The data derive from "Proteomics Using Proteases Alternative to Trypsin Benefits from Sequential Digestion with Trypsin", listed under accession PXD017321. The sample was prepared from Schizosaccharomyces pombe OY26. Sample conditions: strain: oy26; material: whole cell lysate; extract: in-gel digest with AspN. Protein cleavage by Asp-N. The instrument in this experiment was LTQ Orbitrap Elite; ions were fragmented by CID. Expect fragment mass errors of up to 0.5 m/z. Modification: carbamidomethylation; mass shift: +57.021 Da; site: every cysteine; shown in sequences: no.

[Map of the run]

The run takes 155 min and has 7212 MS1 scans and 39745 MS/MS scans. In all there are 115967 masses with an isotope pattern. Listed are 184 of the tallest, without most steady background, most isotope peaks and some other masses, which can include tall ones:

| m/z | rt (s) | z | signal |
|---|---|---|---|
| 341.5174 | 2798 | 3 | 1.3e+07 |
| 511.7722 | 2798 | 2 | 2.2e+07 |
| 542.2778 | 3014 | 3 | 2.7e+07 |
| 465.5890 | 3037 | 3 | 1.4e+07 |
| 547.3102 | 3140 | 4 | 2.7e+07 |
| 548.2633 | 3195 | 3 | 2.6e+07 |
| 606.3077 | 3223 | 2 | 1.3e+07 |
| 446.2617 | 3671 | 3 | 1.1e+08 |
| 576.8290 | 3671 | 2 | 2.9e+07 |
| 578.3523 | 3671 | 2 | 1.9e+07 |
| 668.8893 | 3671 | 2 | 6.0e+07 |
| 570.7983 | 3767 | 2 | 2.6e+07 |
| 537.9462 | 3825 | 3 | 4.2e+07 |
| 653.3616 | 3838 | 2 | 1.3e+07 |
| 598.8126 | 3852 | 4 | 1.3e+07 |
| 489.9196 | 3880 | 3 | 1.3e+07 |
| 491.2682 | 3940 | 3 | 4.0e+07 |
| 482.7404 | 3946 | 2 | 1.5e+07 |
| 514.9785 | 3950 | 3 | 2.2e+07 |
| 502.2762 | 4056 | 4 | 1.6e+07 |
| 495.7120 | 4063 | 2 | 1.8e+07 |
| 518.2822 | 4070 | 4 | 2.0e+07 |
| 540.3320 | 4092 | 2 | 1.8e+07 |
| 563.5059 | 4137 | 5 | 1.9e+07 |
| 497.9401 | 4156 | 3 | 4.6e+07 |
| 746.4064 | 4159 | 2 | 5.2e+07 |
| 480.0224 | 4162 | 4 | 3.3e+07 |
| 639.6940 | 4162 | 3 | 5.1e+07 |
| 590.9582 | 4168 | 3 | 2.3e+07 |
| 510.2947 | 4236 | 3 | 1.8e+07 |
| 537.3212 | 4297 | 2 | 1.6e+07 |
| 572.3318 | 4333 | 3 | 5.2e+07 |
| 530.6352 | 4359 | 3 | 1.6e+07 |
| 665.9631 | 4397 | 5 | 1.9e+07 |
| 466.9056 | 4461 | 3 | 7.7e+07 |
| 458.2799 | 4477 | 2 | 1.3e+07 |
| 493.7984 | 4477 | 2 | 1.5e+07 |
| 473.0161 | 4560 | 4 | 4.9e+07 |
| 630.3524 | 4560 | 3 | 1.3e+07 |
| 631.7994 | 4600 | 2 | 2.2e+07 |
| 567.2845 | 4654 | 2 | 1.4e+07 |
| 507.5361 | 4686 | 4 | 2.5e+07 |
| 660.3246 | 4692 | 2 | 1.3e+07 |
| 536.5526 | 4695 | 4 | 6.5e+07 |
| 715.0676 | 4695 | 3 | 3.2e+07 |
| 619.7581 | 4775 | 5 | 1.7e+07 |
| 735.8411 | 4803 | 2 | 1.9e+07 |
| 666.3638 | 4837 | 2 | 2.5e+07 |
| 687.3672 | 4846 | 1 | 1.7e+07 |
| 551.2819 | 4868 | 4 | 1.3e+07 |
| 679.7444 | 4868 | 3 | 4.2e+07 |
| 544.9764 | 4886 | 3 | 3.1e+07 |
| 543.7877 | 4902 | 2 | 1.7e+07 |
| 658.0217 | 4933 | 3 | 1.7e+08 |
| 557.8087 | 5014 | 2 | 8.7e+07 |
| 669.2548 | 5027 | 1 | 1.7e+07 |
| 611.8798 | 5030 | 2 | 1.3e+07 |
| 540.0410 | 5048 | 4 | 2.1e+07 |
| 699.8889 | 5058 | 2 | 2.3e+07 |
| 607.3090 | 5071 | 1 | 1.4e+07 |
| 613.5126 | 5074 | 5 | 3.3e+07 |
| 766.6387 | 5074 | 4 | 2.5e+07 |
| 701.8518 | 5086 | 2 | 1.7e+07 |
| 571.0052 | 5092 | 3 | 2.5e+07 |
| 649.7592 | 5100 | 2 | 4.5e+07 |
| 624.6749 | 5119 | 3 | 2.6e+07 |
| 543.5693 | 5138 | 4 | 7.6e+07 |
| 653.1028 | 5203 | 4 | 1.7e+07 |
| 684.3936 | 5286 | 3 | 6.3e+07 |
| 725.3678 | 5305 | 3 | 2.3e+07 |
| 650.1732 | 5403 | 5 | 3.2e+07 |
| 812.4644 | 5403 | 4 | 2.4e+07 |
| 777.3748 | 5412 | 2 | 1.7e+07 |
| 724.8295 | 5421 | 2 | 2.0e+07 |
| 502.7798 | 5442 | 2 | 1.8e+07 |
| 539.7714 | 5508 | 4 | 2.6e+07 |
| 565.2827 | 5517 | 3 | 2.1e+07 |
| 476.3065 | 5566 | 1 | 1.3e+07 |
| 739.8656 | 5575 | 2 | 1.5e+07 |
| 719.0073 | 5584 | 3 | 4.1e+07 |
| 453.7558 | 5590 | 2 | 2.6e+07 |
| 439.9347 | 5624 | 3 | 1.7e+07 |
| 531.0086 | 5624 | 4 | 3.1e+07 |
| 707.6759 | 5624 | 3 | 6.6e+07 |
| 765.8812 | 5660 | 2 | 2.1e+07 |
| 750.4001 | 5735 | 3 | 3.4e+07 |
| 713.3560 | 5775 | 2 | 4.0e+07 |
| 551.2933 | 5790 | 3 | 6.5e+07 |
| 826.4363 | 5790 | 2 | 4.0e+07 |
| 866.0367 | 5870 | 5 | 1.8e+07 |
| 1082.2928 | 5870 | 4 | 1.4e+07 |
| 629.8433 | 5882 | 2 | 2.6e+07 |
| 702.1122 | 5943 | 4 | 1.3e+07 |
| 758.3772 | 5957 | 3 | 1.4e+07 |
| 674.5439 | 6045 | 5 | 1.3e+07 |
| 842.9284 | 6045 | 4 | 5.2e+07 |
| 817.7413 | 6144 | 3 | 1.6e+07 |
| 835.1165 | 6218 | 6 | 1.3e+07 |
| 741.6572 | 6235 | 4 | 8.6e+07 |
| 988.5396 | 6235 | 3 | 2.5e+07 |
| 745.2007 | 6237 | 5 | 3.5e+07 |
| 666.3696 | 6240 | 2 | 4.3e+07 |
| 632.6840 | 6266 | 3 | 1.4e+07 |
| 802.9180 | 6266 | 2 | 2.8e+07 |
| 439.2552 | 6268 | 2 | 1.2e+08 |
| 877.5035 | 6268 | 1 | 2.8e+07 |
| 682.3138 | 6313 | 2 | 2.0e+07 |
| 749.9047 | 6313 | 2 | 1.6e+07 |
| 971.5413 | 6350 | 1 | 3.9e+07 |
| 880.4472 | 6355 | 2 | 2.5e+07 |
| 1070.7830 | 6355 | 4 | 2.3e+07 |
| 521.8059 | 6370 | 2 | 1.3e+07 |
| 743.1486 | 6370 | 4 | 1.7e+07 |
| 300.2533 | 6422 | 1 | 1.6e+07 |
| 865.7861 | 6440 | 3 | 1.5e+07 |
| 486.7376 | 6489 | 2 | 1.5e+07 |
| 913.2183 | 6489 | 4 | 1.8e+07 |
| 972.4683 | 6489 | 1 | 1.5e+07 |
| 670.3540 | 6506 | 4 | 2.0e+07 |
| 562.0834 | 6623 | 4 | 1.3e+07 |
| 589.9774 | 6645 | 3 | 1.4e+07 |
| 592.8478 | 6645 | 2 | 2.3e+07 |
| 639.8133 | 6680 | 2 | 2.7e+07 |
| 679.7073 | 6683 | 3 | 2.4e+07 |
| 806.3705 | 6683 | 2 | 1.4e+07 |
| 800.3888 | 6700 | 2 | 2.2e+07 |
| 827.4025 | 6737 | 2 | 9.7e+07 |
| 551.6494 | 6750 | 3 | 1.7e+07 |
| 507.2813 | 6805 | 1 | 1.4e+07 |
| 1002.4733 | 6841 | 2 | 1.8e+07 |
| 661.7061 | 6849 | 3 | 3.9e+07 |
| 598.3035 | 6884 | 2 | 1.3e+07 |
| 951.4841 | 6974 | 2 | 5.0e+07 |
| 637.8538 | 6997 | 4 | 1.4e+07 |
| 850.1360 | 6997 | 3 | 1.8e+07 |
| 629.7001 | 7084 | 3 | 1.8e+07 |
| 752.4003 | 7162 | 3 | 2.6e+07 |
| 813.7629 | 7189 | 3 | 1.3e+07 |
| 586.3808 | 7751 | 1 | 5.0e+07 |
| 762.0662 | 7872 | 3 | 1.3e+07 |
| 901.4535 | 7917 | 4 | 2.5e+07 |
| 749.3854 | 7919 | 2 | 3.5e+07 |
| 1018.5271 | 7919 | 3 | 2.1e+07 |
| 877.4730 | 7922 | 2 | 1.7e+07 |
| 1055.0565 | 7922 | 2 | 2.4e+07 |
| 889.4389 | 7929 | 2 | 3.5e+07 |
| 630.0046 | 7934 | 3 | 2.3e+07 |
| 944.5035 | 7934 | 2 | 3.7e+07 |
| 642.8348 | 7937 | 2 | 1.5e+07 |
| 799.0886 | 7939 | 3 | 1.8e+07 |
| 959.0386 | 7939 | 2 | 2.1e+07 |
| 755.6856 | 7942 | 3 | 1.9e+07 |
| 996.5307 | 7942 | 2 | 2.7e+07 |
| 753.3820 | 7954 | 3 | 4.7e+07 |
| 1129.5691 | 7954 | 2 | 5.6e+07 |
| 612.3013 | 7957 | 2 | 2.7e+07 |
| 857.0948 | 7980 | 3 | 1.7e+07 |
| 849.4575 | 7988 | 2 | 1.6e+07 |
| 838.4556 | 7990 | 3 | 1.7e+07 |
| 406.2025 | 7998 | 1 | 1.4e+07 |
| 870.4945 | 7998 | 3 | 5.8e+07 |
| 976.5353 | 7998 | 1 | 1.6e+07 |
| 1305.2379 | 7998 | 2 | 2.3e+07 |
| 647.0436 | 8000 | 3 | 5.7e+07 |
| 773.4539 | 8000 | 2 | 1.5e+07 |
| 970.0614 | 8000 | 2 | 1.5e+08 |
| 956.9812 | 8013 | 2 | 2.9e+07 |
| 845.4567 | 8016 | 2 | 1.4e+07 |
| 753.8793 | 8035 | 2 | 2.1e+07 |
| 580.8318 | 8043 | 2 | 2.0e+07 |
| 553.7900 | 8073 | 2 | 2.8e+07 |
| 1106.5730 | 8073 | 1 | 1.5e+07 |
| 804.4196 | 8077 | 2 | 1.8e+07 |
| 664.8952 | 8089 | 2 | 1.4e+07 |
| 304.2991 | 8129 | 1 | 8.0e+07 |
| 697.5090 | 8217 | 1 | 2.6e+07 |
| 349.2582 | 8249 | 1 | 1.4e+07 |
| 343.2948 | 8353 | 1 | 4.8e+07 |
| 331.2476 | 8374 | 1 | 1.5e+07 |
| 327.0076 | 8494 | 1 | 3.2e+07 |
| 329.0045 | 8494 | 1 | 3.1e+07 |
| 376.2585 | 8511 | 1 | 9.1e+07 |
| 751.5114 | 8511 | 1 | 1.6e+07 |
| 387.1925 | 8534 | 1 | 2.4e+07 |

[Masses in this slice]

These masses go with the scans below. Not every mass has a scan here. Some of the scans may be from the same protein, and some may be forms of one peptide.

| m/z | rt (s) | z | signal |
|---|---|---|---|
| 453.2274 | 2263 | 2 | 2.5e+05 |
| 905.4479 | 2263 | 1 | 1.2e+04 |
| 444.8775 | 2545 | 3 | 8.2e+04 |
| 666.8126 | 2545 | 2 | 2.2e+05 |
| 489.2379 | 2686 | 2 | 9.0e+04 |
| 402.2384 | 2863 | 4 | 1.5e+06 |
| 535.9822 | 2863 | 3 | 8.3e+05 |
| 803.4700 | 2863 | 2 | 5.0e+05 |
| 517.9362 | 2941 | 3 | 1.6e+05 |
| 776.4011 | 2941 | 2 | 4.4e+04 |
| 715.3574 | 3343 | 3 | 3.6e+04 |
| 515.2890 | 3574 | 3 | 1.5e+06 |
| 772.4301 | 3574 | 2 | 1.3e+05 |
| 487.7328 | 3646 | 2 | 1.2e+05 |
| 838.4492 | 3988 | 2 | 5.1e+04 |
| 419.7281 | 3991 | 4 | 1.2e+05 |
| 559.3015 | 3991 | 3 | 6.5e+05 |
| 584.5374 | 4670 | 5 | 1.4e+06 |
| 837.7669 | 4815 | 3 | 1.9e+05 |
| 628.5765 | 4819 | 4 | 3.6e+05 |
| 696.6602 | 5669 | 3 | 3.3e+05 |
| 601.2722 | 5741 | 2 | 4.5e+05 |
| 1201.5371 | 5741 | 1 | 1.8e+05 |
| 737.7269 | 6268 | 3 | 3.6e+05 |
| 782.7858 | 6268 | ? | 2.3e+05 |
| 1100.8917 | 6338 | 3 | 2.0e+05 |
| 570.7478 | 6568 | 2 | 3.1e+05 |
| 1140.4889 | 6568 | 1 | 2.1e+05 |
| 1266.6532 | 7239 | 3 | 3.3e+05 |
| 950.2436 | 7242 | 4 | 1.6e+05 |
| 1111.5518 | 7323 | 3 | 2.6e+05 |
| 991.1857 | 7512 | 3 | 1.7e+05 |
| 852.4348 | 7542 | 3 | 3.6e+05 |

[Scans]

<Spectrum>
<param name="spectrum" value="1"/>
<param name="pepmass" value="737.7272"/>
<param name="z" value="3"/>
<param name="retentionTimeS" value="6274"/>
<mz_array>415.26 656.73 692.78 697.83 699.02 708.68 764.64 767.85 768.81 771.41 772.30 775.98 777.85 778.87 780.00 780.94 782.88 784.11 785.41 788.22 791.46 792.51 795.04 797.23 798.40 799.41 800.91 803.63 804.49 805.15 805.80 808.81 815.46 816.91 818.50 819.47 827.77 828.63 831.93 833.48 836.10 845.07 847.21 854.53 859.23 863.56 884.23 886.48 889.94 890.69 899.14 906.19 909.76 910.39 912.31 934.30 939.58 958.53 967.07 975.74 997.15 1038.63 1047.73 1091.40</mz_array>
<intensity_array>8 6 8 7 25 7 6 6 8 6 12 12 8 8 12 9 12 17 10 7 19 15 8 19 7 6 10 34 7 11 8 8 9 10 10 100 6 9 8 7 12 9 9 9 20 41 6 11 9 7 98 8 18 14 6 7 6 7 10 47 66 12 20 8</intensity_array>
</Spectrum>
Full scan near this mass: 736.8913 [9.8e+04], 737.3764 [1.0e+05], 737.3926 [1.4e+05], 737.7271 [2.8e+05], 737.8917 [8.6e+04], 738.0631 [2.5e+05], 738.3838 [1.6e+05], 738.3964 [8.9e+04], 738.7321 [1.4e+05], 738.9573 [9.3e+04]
Likeliest peptide: DEVEFSHLSKLNLAAAAPVTV - fairly confident
Matched peaks:
415.26: y4
854.53: b16-H2O++
863.56: b16++
899.14: b17++
997.15: b19++
1038.63: b20-H2O++
1047.73: b20++

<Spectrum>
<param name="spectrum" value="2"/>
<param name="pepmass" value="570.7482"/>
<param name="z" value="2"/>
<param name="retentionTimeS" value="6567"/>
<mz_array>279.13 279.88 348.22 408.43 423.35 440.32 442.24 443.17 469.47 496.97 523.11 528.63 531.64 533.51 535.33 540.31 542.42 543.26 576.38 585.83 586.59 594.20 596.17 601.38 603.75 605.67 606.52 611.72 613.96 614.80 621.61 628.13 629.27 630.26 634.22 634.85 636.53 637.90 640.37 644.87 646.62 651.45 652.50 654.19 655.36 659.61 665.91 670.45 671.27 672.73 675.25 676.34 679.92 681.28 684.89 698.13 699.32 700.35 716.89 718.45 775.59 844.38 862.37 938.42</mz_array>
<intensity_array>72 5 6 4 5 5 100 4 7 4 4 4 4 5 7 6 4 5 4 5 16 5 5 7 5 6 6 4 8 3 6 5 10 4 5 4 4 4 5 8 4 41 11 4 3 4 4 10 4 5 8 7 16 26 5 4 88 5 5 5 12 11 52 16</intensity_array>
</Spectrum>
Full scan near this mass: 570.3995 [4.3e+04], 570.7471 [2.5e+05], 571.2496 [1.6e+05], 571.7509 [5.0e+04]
Likeliest peptide: DSYGYIYPY - confident
Matched peaks:
279.13: y2
348.22: b3-H2O
442.24: y3
443.17: y3 iso1
681.28: b6-H2O
699.32: b6
718.45: y5
844.38: b7-H2O
862.37: b7
938.42: y7

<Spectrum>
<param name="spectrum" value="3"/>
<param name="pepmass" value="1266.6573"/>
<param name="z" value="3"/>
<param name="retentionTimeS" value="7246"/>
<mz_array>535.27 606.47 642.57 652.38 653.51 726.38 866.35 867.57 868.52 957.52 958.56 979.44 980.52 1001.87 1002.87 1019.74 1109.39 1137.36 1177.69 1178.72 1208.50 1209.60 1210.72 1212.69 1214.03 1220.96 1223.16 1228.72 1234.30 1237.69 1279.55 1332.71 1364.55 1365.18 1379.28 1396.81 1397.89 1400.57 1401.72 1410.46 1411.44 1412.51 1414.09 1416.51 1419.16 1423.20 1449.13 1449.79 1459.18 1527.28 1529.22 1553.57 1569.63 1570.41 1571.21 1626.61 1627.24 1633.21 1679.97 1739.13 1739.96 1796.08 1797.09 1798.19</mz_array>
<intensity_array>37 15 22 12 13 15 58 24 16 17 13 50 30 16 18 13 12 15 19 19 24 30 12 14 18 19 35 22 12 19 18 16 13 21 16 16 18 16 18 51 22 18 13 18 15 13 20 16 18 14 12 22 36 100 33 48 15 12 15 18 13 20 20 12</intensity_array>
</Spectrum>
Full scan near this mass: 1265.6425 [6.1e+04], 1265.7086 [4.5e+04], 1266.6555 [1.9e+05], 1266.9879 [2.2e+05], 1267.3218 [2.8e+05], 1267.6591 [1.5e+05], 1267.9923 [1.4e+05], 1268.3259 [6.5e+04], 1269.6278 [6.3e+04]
Likeliest peptide: [Acetyl]-ATGFKLPELAPVKSAWGPPETEQIGGDIPYAPFSKG - fairly confident
Matched peaks:
535.27: y5
866.35: y8
979.44: y9
980.52: y9 iso1
1001.87: y19++
1208.50: y12
1365.18: y26++
1410.46: b27++
1449.79: y14
1569.63: y30++
1626.61: y31++

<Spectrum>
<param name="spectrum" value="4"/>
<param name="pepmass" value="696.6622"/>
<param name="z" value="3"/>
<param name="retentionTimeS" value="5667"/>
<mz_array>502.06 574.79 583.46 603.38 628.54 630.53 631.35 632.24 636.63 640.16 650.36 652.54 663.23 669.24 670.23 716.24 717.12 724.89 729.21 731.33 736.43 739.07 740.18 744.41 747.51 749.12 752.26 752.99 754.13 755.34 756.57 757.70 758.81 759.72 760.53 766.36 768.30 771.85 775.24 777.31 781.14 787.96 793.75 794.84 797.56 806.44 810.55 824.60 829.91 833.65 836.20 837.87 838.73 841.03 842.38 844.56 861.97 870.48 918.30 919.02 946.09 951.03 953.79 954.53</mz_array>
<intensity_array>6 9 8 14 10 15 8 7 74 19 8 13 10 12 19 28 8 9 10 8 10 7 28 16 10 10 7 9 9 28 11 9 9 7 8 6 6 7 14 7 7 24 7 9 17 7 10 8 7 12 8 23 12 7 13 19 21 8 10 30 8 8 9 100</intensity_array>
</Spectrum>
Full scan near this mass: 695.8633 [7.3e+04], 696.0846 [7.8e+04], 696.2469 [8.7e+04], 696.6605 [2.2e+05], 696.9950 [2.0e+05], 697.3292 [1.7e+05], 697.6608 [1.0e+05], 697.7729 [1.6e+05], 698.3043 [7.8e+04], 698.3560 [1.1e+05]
Likeliest peptide: DKREGGPFDYLTVNENAY - fairly confident
Matched peaks:
583.46: b10++
636.63: b17+++
740.18: b13++ or b7
810.55: y7
870.48: b8-NH3

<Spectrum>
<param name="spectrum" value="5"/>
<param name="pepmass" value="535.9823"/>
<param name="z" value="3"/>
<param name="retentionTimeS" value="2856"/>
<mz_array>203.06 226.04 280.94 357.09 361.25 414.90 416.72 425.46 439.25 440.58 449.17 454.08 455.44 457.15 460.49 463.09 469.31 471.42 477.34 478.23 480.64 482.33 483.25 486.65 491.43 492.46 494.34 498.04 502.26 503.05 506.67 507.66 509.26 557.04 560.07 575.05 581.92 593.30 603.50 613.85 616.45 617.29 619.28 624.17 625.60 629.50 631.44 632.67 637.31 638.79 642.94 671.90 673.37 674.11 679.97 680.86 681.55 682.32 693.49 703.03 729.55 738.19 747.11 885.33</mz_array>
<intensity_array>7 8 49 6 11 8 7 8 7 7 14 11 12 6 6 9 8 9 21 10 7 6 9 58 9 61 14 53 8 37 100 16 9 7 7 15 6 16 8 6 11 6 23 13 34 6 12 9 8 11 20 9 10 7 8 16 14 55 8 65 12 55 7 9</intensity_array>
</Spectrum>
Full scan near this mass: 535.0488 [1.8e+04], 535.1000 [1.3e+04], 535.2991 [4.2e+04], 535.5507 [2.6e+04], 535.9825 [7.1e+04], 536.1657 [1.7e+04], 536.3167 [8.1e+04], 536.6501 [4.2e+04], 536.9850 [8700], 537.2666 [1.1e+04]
Likeliest peptide: DKIHVKSEKPLQAL - confident
Matched peaks:
203.06: y2
226.04: b2-H2O
357.09: b3
361.25: b6++
469.31: b8++
477.34: b4-NH3
492.46: b13+++
494.34: b4
498.04: y13+++
557.04: y10++
581.92: b10++
593.30: b5
625.60: y11++
638.79: b11++
682.32: y12++
738.19: b13++
885.33: y8

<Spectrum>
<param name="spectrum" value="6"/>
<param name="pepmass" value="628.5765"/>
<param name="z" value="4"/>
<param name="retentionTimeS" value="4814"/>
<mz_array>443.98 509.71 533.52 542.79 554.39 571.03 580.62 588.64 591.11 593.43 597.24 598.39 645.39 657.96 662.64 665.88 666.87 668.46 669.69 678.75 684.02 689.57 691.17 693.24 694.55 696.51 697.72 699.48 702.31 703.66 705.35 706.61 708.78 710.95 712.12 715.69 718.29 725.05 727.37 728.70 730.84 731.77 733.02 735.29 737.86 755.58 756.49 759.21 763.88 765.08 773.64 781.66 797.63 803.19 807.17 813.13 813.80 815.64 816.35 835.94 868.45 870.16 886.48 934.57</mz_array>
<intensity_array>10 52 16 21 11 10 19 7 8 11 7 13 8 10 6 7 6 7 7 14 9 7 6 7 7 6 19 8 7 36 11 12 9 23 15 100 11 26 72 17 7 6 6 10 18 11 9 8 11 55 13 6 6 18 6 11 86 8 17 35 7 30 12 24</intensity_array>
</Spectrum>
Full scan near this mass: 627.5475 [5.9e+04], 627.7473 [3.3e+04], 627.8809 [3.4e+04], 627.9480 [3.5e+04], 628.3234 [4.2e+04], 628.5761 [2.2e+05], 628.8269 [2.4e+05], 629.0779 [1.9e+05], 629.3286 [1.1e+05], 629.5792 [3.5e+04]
Likeliest peptide: DRVHYNPTTTEDPVIQKLALNS - confident
Matched peaks:
443.98: y8++
509.71: b13+++
542.79: b9++ or b14+++
593.43: b10++
645.39: y6
657.96: b11++
703.66: b18+++
715.69: b12++
727.37: b19+++
763.88: b13++
765.08: y14++
773.64: y7
813.80: b14++
815.64: y15++
868.45: y8-H2O
870.16: b15++
886.48: y8

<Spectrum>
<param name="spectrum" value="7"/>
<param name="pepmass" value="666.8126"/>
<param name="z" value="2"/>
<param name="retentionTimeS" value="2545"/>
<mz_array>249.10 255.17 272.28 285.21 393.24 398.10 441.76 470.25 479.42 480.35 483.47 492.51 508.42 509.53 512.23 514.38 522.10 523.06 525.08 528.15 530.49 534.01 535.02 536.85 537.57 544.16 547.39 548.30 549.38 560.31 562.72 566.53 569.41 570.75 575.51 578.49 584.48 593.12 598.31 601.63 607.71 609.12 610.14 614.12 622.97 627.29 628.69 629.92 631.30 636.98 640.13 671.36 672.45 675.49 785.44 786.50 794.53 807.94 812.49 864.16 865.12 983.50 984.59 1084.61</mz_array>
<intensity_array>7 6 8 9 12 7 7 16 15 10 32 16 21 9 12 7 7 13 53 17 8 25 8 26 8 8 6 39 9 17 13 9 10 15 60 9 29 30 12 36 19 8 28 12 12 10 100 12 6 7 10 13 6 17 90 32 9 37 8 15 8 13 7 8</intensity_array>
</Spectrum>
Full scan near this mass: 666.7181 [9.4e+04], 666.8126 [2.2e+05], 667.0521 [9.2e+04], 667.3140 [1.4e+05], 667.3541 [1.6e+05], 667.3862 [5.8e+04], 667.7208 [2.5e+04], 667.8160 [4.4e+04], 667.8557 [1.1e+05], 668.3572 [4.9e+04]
Likeliest peptide: DRVHYNPTTTE - confident
Matched peaks:
249.10: y2
255.17: b2-NH3
272.28: b2
441.76: b7++
492.51: b8++
508.42: b4
509.53: b4 iso1
548.30: y5
549.38: y5 iso1
671.36: b5
672.45: b5 iso1
785.44: b6
786.50: b6 iso1
983.50: b8
984.59: b8 iso1
1084.61: b9

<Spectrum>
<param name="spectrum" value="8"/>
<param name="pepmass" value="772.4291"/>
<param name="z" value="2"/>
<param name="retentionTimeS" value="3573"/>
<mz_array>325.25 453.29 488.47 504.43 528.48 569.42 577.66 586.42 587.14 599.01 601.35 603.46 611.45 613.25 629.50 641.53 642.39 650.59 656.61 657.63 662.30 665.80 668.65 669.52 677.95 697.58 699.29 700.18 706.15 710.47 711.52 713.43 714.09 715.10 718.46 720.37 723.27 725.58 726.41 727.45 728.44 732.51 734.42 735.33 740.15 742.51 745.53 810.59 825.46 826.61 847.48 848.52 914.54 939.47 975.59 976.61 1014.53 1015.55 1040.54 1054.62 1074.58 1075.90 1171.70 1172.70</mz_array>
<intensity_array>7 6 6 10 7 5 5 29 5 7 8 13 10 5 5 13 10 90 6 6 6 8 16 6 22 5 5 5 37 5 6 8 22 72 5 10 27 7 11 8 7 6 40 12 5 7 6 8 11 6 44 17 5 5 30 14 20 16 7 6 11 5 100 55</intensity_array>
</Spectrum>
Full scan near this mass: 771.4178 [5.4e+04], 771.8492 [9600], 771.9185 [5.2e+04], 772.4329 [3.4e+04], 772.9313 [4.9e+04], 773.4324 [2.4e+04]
Likeliest peptide: DEKPVKLMVRTEV - confident
Matched peaks:
453.29: b4-NH3
488.47: y8++
504.43: y4
569.42: b5
586.42: y10++ or y5-NH3
603.46: y5
641.53: y11-H2O++
650.59: y11++
706.15: y12-H2O++
714.09: b12++
715.10: y12++
734.42: y6
735.33: y6 iso1
810.59: b7
847.48: y7
848.52: y7 iso1
975.59: y8
976.61: y8 iso1
1040.54: b9
1074.58: y9
1171.70: y10
1172.70: y10 iso1

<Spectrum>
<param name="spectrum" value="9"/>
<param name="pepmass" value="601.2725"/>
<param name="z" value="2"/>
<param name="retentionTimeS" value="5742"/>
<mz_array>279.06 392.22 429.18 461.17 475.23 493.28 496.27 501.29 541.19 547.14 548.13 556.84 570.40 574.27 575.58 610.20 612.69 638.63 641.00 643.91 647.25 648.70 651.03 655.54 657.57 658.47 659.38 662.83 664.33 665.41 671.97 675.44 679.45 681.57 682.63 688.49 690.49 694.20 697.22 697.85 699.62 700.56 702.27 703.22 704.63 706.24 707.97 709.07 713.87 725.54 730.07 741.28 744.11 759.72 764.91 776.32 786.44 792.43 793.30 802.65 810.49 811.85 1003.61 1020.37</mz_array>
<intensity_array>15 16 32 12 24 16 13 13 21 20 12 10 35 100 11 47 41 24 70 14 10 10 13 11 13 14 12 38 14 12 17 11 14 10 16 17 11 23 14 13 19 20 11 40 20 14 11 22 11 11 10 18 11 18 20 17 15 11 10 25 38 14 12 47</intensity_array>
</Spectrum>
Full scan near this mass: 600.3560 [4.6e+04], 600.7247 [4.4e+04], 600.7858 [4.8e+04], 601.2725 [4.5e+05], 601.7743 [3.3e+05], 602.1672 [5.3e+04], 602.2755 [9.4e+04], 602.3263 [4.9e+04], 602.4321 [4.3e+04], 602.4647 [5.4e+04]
Likeliest peptide: DYLTVNENAY - confident
Matched peaks:
279.06: b2
392.22: b3
475.23: b4-H2O
493.28: b4
496.27: y4
574.27: b5-H2O
610.20: y5
706.24: b6
709.07: y6
810.49: y7
1020.37: b9

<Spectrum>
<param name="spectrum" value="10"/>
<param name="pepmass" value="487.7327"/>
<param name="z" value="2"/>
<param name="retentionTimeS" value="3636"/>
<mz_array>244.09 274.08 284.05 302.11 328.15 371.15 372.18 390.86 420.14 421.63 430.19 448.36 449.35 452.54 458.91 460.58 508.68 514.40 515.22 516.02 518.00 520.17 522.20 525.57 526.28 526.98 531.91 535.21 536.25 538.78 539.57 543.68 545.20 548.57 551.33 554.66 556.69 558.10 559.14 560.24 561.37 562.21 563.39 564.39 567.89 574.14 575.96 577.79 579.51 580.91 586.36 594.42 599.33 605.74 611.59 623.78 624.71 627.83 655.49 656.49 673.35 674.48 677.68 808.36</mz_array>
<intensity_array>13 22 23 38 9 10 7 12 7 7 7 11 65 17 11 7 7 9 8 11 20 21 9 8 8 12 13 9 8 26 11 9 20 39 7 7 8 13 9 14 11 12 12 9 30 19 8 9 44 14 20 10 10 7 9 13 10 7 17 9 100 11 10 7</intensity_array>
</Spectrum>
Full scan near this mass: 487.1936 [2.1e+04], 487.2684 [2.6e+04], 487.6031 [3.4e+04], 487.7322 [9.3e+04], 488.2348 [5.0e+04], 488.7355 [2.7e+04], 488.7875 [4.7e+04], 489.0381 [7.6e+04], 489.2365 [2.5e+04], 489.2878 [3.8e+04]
Likeliest peptide: DWSVDQPK - fairly confident
Matched peaks:
244.09: y2
274.08: a2
284.05: b2-H2O
302.11: b2
371.15: b3-H2O
430.19: y7++
586.36: y5
673.35: y6
674.48: y6 iso1

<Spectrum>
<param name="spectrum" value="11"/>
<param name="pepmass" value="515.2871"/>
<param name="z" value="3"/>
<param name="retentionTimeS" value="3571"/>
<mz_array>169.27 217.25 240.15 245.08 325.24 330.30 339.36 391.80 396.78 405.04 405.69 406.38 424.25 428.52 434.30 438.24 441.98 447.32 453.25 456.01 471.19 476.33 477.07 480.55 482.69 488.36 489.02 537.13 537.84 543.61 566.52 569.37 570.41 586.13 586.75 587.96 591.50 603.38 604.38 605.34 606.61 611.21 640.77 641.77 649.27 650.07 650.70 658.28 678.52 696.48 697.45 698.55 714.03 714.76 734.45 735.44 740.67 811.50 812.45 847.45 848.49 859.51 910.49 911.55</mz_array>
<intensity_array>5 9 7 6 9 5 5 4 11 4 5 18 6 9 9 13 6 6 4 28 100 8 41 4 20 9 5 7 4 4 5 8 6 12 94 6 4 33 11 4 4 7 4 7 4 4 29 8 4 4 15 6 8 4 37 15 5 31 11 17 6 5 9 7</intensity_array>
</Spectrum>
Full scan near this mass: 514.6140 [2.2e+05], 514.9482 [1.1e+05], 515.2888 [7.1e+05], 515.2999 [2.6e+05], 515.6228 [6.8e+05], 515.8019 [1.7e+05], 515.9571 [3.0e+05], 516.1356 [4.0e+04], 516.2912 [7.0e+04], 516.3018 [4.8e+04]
The same neutral mass as scan 8, at another charge and at about the same time. Recurring here: that scan's b5, b12++, y5, y6, y7, y8++ and y11++.
Likeliest peptide: DEKPVKLMVRTEV - confident
Matched peaks:
217.25: a2
245.08: b2
330.30: y3-H2O
396.78: b7-H2O++
424.25: y7++
434.30: y11+++
453.25: b4-NH3
471.19: b8++
477.07: y12+++
488.36: y8++
537.84: y9++
569.37: b5
586.75: y10++
603.38: y5
604.38: y5 iso1
650.70: y11++
697.45: b6
698.55: b6 iso1
714.03: b12++
734.45: y6
735.44: y6 iso1
847.45: y7
848.49: y7 iso1

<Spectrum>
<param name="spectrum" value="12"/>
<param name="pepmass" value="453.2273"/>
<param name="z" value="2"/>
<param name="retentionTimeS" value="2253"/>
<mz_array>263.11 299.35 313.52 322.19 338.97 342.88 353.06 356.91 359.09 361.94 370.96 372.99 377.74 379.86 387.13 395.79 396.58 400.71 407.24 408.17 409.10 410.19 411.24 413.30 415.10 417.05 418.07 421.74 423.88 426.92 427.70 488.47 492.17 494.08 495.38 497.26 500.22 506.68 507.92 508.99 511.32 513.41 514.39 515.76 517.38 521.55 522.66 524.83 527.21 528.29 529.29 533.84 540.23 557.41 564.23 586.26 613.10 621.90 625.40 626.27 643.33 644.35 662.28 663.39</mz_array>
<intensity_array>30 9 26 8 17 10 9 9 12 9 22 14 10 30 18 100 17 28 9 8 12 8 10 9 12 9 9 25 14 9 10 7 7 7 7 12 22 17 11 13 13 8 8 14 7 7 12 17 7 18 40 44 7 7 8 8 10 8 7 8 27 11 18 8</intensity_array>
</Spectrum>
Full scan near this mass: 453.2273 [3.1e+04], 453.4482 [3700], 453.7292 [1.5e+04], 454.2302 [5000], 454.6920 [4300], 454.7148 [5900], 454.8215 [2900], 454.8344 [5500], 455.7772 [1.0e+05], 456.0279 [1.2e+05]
Likeliest peptide: DKREGGPF - confident
Matched peaks:
263.11: y2
395.79: y7++
511.32: b4-H2O
529.29: b4
586.26: b5
625.40: b6-H2O
626.27: b6-NH3
643.33: b6
662.28: y6
663.39: y6 iso1

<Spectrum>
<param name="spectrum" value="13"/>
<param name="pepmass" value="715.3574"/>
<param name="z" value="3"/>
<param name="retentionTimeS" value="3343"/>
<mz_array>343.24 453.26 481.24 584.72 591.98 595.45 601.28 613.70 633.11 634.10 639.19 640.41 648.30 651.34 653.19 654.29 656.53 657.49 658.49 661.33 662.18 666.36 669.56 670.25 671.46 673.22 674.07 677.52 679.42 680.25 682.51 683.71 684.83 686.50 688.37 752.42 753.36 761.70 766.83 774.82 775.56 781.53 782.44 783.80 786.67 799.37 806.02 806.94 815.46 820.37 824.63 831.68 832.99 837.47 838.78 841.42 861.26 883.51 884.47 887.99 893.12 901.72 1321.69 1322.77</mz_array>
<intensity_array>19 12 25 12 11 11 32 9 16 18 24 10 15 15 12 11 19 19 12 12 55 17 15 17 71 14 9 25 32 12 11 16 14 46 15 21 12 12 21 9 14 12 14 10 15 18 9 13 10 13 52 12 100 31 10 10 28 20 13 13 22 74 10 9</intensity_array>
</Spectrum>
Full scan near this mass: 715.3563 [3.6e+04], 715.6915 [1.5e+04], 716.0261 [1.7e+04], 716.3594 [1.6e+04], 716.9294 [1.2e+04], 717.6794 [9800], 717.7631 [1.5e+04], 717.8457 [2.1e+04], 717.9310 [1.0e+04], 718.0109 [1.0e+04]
Likeliest peptide: DDLHPKANIEKMSQGHPLN - fairly confident
Matched peaks:
343.24: y3
481.24: b4
601.28: y16+++ or b16+++
648.30: y6-NH3
671.46: b18+++
752.42: y7
753.36: y7 iso1
783.80: y14++
883.51: y8
884.47: y8 iso1
901.72: b16++

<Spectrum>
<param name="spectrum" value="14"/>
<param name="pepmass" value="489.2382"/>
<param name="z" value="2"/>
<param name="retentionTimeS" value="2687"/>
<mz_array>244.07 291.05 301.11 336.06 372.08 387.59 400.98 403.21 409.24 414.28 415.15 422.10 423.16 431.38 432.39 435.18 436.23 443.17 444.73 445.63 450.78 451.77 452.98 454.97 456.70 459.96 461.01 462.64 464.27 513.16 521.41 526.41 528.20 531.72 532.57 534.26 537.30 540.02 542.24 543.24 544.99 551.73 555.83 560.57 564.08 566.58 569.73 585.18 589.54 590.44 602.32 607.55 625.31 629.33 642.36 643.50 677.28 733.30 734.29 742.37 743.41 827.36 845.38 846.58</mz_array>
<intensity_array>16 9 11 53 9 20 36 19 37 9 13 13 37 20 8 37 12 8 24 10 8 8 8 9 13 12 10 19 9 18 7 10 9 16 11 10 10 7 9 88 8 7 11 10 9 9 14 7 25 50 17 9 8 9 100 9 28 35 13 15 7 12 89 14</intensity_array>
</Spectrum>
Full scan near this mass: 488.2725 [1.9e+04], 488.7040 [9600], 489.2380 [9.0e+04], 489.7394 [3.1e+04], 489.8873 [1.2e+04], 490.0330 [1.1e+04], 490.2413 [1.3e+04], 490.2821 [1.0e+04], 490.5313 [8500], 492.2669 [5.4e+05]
Likeliest peptide: DGYVKNPAN - confident
Matched peaks:
301.11: y3
336.06: b3
403.21: y7++
415.15: y4
423.16: b8++
435.18: b4
436.23: b4 iso1
543.24: y5
625.31: y6-NH3
642.36: y6
643.50: y6 iso1
677.28: b6
827.36: b8-H2O
845.38: b8

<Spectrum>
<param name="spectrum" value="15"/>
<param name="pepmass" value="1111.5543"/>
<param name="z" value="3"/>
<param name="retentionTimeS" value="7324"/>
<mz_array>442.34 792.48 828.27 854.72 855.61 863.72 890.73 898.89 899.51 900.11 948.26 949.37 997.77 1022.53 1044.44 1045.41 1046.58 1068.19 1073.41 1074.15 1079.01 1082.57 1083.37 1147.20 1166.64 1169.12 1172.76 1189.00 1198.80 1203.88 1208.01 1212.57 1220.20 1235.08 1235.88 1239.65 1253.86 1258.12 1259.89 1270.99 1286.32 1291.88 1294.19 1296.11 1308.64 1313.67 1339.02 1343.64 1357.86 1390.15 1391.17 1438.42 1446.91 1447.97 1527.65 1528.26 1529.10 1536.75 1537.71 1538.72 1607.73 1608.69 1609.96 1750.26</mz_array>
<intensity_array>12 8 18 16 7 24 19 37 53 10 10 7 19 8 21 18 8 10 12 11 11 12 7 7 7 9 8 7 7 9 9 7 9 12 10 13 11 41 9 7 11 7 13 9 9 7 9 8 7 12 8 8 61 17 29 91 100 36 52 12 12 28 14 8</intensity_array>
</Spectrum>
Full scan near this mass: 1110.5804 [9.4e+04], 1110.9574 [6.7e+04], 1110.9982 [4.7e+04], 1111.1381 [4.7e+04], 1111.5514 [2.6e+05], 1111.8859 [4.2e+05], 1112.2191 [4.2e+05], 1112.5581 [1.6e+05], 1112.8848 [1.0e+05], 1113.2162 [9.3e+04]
Compared with scan 1, the neutral mass is about 1121.48 Da heavier. Recurring here: that scan's b16++ and b17++. Moved by the same mass: scan 1's y4 to 1536.75 (y13 here).
Likeliest peptide: DEVEFSHLSKLNLAAAAPVTVDSYGYIYPY - fairly confident
Matched peaks:
442.34: y3
792.48: b14++
828.27: b15++
854.72: b16-H2O++
863.72: b16++
898.89: b17++
1044.44: b9
1073.41: y29+++
1172.76: b10
1239.65: y10
1308.64: b25++
1313.67: y24++
1390.15: b26++
1527.65: b28++
1536.75: y13
1607.73: y14

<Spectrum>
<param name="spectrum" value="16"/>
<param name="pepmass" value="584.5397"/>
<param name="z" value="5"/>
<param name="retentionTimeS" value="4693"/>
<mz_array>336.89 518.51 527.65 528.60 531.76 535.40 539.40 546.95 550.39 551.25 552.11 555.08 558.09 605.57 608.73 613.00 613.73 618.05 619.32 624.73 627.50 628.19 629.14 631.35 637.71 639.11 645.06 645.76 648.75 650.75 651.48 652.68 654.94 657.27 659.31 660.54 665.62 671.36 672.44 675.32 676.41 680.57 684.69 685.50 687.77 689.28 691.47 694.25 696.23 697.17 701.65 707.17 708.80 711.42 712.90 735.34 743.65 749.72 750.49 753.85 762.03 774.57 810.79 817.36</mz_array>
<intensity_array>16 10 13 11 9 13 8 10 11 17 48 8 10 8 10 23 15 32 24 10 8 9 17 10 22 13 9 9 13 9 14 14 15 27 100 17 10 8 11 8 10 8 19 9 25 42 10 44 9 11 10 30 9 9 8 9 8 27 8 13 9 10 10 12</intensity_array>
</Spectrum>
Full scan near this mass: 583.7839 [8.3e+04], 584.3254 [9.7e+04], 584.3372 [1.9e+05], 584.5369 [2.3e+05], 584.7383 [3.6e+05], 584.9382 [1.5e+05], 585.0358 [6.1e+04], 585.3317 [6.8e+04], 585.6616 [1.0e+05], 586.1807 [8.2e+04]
Likeliest peptide: no reliable match

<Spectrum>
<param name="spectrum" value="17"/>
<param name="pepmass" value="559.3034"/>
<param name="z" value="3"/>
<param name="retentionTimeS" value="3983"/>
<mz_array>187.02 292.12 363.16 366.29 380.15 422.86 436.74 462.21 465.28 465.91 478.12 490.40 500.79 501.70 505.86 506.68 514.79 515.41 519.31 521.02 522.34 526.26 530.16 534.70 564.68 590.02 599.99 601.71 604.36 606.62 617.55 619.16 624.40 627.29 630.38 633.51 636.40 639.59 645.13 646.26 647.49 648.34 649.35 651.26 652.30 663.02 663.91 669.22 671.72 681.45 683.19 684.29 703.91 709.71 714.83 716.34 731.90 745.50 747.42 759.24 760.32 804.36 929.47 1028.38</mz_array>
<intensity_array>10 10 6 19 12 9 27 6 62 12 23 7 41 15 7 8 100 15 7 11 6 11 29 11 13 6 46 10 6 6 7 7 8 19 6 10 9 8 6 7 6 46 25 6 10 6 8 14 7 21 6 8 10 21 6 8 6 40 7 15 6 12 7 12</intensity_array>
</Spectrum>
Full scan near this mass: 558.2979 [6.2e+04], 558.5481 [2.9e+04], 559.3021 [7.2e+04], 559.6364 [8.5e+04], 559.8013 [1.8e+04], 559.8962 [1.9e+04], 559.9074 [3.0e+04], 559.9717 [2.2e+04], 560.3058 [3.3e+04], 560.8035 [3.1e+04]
Likeliest peptide: DAQHHGILGVVAYKPA - confident
Matched peaks:
187.02: y2 or b2
380.15: b7++
436.74: b8++
465.28: b9++
478.12: y4
514.79: b10++
521.02: y15+++
564.68: b11++
599.99: b12++
646.26: b6
648.34: y6
649.35: y6 iso1
681.45: y13++ or b13++
745.50: y14++ or b14++
747.42: y7
759.24: b7
760.32: b7 iso1
804.36: y8
929.47: b9
1028.38: b10

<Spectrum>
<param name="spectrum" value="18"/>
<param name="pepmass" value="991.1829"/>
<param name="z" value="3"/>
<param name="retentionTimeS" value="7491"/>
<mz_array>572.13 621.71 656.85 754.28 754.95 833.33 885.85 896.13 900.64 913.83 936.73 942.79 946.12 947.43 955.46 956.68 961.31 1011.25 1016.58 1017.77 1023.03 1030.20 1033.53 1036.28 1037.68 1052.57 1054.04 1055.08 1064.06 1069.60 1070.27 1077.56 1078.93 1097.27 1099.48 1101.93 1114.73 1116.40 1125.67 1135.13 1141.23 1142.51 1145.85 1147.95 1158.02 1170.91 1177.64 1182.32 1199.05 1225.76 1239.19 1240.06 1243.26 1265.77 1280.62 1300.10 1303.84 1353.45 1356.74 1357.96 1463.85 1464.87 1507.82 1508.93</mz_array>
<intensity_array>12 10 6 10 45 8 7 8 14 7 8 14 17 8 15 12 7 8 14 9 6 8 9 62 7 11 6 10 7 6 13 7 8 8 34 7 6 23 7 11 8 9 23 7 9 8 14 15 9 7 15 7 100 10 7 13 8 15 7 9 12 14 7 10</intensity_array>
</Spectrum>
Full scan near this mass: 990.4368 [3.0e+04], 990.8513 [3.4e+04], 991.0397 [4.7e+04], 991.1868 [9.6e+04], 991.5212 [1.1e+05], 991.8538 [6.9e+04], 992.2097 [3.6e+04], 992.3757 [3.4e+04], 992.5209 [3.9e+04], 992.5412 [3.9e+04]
Likeliest peptide: unassigned

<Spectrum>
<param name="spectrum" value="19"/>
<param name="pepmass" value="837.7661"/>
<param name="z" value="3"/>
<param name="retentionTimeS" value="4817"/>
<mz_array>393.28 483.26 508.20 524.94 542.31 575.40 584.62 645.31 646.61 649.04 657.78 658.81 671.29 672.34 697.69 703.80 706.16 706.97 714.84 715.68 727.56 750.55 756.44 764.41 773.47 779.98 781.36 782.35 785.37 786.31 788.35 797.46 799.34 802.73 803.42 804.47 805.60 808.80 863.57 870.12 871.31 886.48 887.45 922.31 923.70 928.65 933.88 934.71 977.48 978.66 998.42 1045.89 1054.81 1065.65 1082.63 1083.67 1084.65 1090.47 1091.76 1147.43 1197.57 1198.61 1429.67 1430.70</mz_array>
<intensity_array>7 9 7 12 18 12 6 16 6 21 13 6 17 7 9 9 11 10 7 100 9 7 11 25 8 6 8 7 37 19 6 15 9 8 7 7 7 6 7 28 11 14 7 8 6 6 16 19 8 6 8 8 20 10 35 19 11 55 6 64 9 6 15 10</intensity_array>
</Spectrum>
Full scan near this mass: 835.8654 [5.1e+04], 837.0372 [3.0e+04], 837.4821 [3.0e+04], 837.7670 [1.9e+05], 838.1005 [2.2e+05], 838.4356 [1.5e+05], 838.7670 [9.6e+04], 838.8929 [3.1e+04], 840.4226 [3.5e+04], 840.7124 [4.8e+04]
Same neutral mass as scan 6, in a different charge state and at about the same time. Recurring here: that scan's b11++, b12++, b15++, y6, y7 and y8.
Likeliest peptide: DRVHYNPTTTEDPVIQKLALNS - confident
Matched peaks:
393.28: b6++
508.20: b4
645.31: y6
657.78: b11++
671.29: b5
672.34: b5 iso1
715.68: b12++
773.47: y7
785.37: b6
786.31: b6 iso1
804.47: b14-H2O++
870.12: b15++
886.48: y8
887.45: y8 iso1
933.88: b16++
1054.81: b18++
1065.65: y10-NH3
1082.63: y10
1083.67: y10 iso1
1090.47: b19++
1197.57: y11
1429.67: b12
1430.70: b12 iso1

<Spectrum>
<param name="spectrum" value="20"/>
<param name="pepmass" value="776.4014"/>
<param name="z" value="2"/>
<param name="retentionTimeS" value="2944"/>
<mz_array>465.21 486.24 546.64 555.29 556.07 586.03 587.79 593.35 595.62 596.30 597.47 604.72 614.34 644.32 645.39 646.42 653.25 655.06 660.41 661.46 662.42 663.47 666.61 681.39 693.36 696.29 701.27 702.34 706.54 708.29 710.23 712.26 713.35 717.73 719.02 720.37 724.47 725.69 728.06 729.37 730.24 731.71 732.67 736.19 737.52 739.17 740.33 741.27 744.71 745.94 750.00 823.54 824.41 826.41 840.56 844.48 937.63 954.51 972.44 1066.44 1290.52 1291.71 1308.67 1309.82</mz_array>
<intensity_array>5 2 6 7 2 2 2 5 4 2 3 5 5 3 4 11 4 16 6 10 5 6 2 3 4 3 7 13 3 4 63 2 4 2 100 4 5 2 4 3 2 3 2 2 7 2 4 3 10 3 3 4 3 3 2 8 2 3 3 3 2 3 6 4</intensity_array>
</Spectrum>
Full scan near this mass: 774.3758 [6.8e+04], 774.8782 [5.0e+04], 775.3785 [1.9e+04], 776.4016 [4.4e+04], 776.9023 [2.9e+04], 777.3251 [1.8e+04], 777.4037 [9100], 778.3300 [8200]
Likeliest peptide: DIVHKMVNENKQP - confident
Matched peaks:
465.21: b4
486.24: y4
593.35: b5
655.06: b11++
710.23: y12-H2O++ or b12-H2O++
712.26: y6-NH3
719.02: y12++ or b12++
724.47: b6
729.37: y6
823.54: b7
824.41: b7 iso1
937.63: b8
1066.44: b9
1291.71: b11-NH3
1308.67: b11
1309.82: b11 iso1

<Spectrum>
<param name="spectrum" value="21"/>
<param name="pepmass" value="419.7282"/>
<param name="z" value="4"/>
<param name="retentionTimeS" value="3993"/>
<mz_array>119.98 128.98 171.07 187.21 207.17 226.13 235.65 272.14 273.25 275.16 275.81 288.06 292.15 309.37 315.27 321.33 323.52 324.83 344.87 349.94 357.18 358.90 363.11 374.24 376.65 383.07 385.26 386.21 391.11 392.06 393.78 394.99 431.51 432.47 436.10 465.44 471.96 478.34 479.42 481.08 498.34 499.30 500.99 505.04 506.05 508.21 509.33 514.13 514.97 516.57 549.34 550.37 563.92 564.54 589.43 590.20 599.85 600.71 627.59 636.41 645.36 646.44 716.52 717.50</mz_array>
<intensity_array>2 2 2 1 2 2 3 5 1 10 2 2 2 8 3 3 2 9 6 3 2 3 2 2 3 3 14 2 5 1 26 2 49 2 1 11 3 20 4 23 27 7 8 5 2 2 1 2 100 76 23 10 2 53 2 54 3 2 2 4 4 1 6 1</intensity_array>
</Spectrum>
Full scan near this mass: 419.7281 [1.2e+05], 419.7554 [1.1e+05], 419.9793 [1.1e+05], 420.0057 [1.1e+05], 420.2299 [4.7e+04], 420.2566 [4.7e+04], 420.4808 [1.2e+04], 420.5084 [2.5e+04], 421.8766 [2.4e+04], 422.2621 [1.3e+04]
The same neutral mass as scan 17, at another charge and at about the same time. Recurring here: that scan's b9++, b10++, b11++, b12++ and y4.
Likeliest peptide: DAQHHGILGVVAYKPA - confident
Matched peaks:
275.16: y5++
324.83: y6++
465.44: b9++
478.34: y4
479.42: y4 iso1
514.97: b10++
549.34: y5
550.37: y5 iso1
564.54: b11++
599.85: b12++

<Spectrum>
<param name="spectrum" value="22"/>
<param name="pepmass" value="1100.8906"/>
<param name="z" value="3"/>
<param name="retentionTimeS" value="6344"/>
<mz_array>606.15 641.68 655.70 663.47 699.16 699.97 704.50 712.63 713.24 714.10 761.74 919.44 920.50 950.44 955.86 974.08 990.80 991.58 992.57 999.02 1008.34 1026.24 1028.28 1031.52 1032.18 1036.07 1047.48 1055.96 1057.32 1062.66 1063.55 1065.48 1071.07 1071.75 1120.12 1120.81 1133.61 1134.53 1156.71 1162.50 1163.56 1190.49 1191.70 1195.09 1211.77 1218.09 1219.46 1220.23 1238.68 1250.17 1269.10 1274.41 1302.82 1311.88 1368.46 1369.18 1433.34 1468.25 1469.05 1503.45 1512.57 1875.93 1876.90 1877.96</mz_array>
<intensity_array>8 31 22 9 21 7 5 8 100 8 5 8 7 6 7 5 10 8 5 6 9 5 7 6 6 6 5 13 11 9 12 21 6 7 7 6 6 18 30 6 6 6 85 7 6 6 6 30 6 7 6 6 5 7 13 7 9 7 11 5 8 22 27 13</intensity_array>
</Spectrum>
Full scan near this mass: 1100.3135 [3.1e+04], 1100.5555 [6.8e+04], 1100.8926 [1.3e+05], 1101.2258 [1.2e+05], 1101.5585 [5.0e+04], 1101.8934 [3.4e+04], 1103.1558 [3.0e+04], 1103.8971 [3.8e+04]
Likeliest peptide: DPN[Deamidated]RPILRLYSVPPNTFEEAAGPSLEASSTA - tentative; else DPNRPILRLYSVPPN[Deamidated]TFEEAAGPSLEASSTA - doubtful; else DPNRPILRLYSVPPNTFEEAAGPSLEASSTA with an M+1 precursor - doubtful
The extra dalton could be deamidation or an isotope peak.
Matched peaks (best match):
713.24: b12++
919.44: y10
1055.96: b18++
1062.66: y30+++
1120.81: b19++
1190.49: y13
1191.70: b21++
1220.23: b22++
1238.68: y24-H2O++
1433.34: b26++
1469.05: b27++
1503.45: b28-H2O++
1512.57: b28++
1875.93: y19
1876.90: y19 iso1

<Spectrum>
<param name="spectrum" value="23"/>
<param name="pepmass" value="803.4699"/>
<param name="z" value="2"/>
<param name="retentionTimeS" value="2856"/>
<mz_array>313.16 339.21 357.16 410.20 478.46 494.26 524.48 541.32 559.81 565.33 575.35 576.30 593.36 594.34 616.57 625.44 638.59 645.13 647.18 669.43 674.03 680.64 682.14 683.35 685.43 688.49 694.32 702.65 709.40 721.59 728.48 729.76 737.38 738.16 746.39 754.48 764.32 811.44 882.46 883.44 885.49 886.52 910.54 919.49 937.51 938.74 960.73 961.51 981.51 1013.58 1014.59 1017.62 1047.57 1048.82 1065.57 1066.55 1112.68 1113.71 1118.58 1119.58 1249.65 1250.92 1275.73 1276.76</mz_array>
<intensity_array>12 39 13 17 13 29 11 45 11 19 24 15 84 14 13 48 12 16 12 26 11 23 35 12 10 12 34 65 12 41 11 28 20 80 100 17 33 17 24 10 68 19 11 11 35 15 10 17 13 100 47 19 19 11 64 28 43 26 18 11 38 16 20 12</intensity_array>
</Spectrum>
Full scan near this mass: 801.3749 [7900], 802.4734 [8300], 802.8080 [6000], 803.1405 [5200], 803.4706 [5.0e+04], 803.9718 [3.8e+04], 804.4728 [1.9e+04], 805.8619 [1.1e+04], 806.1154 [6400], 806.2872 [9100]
Same neutral mass as scan 5, at another charge and at about the same time. Shared peaks include that scan's b3, b4, b5, b13++, y8, y11++ and y12++.
Likeliest peptide: DKIHVKSEKPLQAL - confident
Matched peaks:
313.16: y3-H2O
339.21: b3-H2O
357.16: b3
494.26: b4
541.32: y5
565.33: a5
575.35: b5-H2O
593.36: b5
594.34: b5 iso1
625.44: y11++
669.43: y6
682.14: y12++
702.65: b12++
721.59: b6
738.16: b13++
746.39: y13++
885.49: y8
886.52: y8 iso1
919.49: b8-H2O
937.51: b8
1013.58: y9
1014.59: y9 iso1
1047.57: b9-H2O
1065.57: b9
1066.55: b9 iso1
1112.68: y10
1113.71: y10 iso1
1249.65: y11
1275.73: b11
1276.76: b11 iso1

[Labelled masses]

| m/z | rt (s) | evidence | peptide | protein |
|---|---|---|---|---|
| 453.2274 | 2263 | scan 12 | DKREGGPF | moe1 |
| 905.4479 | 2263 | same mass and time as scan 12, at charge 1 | DKREGGPF | moe1 |
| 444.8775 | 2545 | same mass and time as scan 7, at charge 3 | DRVHYNPTTTE | moe1 |
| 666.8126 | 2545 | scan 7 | DRVHYNPTTTE | moe1 |
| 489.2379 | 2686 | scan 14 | DGYVKNPAN | moe1 |
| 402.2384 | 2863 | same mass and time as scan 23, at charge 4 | DKIHVKSEKPLQAL | moe1 |
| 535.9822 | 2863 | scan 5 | DKIHVKSEKPLQAL | moe1 |
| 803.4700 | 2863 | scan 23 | DKIHVKSEKPLQAL | moe1 |
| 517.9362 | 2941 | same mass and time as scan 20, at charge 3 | DIVHKMVNENKQP | SPAC4G9.12 |
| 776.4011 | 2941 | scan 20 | DIVHKMVNENKQP | SPAC4G9.12 |
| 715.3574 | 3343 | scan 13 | DDLHPKANIEKMSQGHPLN | SPAC4G9.12 |
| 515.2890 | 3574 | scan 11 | DEKPVKLMVRTEV | moe1 |
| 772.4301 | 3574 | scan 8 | DEKPVKLMVRTEV | moe1 |
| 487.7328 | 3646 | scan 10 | DWSVDQPK | moe1 |
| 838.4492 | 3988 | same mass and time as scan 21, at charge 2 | DAQHHGILGVVAYKPA | moe1 |
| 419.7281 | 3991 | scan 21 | DAQHHGILGVVAYKPA | moe1 |
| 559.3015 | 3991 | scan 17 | DAQHHGILGVVAYKPA | moe1 |
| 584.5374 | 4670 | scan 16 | unknown | - |
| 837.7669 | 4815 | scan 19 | DRVHYNPTTTEDPVIQKLALNS | moe1 |
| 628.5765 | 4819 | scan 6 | DRVHYNPTTTEDPVIQKLALNS | moe1 |
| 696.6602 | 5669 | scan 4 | DKREGGPFDYLTVNENAY | moe1 |
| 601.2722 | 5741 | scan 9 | DYLTVNENAY | moe1 |
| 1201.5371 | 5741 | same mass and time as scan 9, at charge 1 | DYLTVNENAY | moe1 |
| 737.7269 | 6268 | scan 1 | DEVEFSHLSKLNLAAAAPVTV | moe1 |
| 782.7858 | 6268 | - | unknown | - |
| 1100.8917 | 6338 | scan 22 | DPN[Deamidated]RPILRLYSVPPNTFEEAAGPSLEASSTA (uncertain) | moe1 |
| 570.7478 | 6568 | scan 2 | DSYGYIYPY | moe1 |
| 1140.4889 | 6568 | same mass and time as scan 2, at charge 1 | DSYGYIYPY | moe1 |
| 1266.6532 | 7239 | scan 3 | [Acetyl]-ATGFKLPELAPVKSAWGPPETEQIGGDIPYAPFSKG | moe1 |
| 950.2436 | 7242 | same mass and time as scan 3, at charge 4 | [Acetyl]-ATGFKLPELAPVKSAWGPPETEQIGGDIPYAPFSKG | moe1 |
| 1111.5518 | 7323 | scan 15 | DEVEFSHLSKLNLAAAAPVTVDSYGYIYPY | moe1 |
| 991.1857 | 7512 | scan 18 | unknown | - |
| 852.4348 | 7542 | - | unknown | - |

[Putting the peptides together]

- Scans 1, 2, 3, 4, 5, 6, 7, 8, 9, 10, 11, 12, 14, 15, 17, 19, 21, 22 and 23: 15 peptides of Eukaryotic translation initiation factor 3 subunit D (moe1, O94236). These scans cover residues 2-37, 45-52, 187-216, 221-256, 294-311, 388-409, 485-500 and 537-567 of its 567 residues.
- Scans 13 and 20: 2 peptides of Probable gluconokinase (SPAC4G9.12, Q10242). These scans cover residues 46-64 and 181-193 of its 193 residues.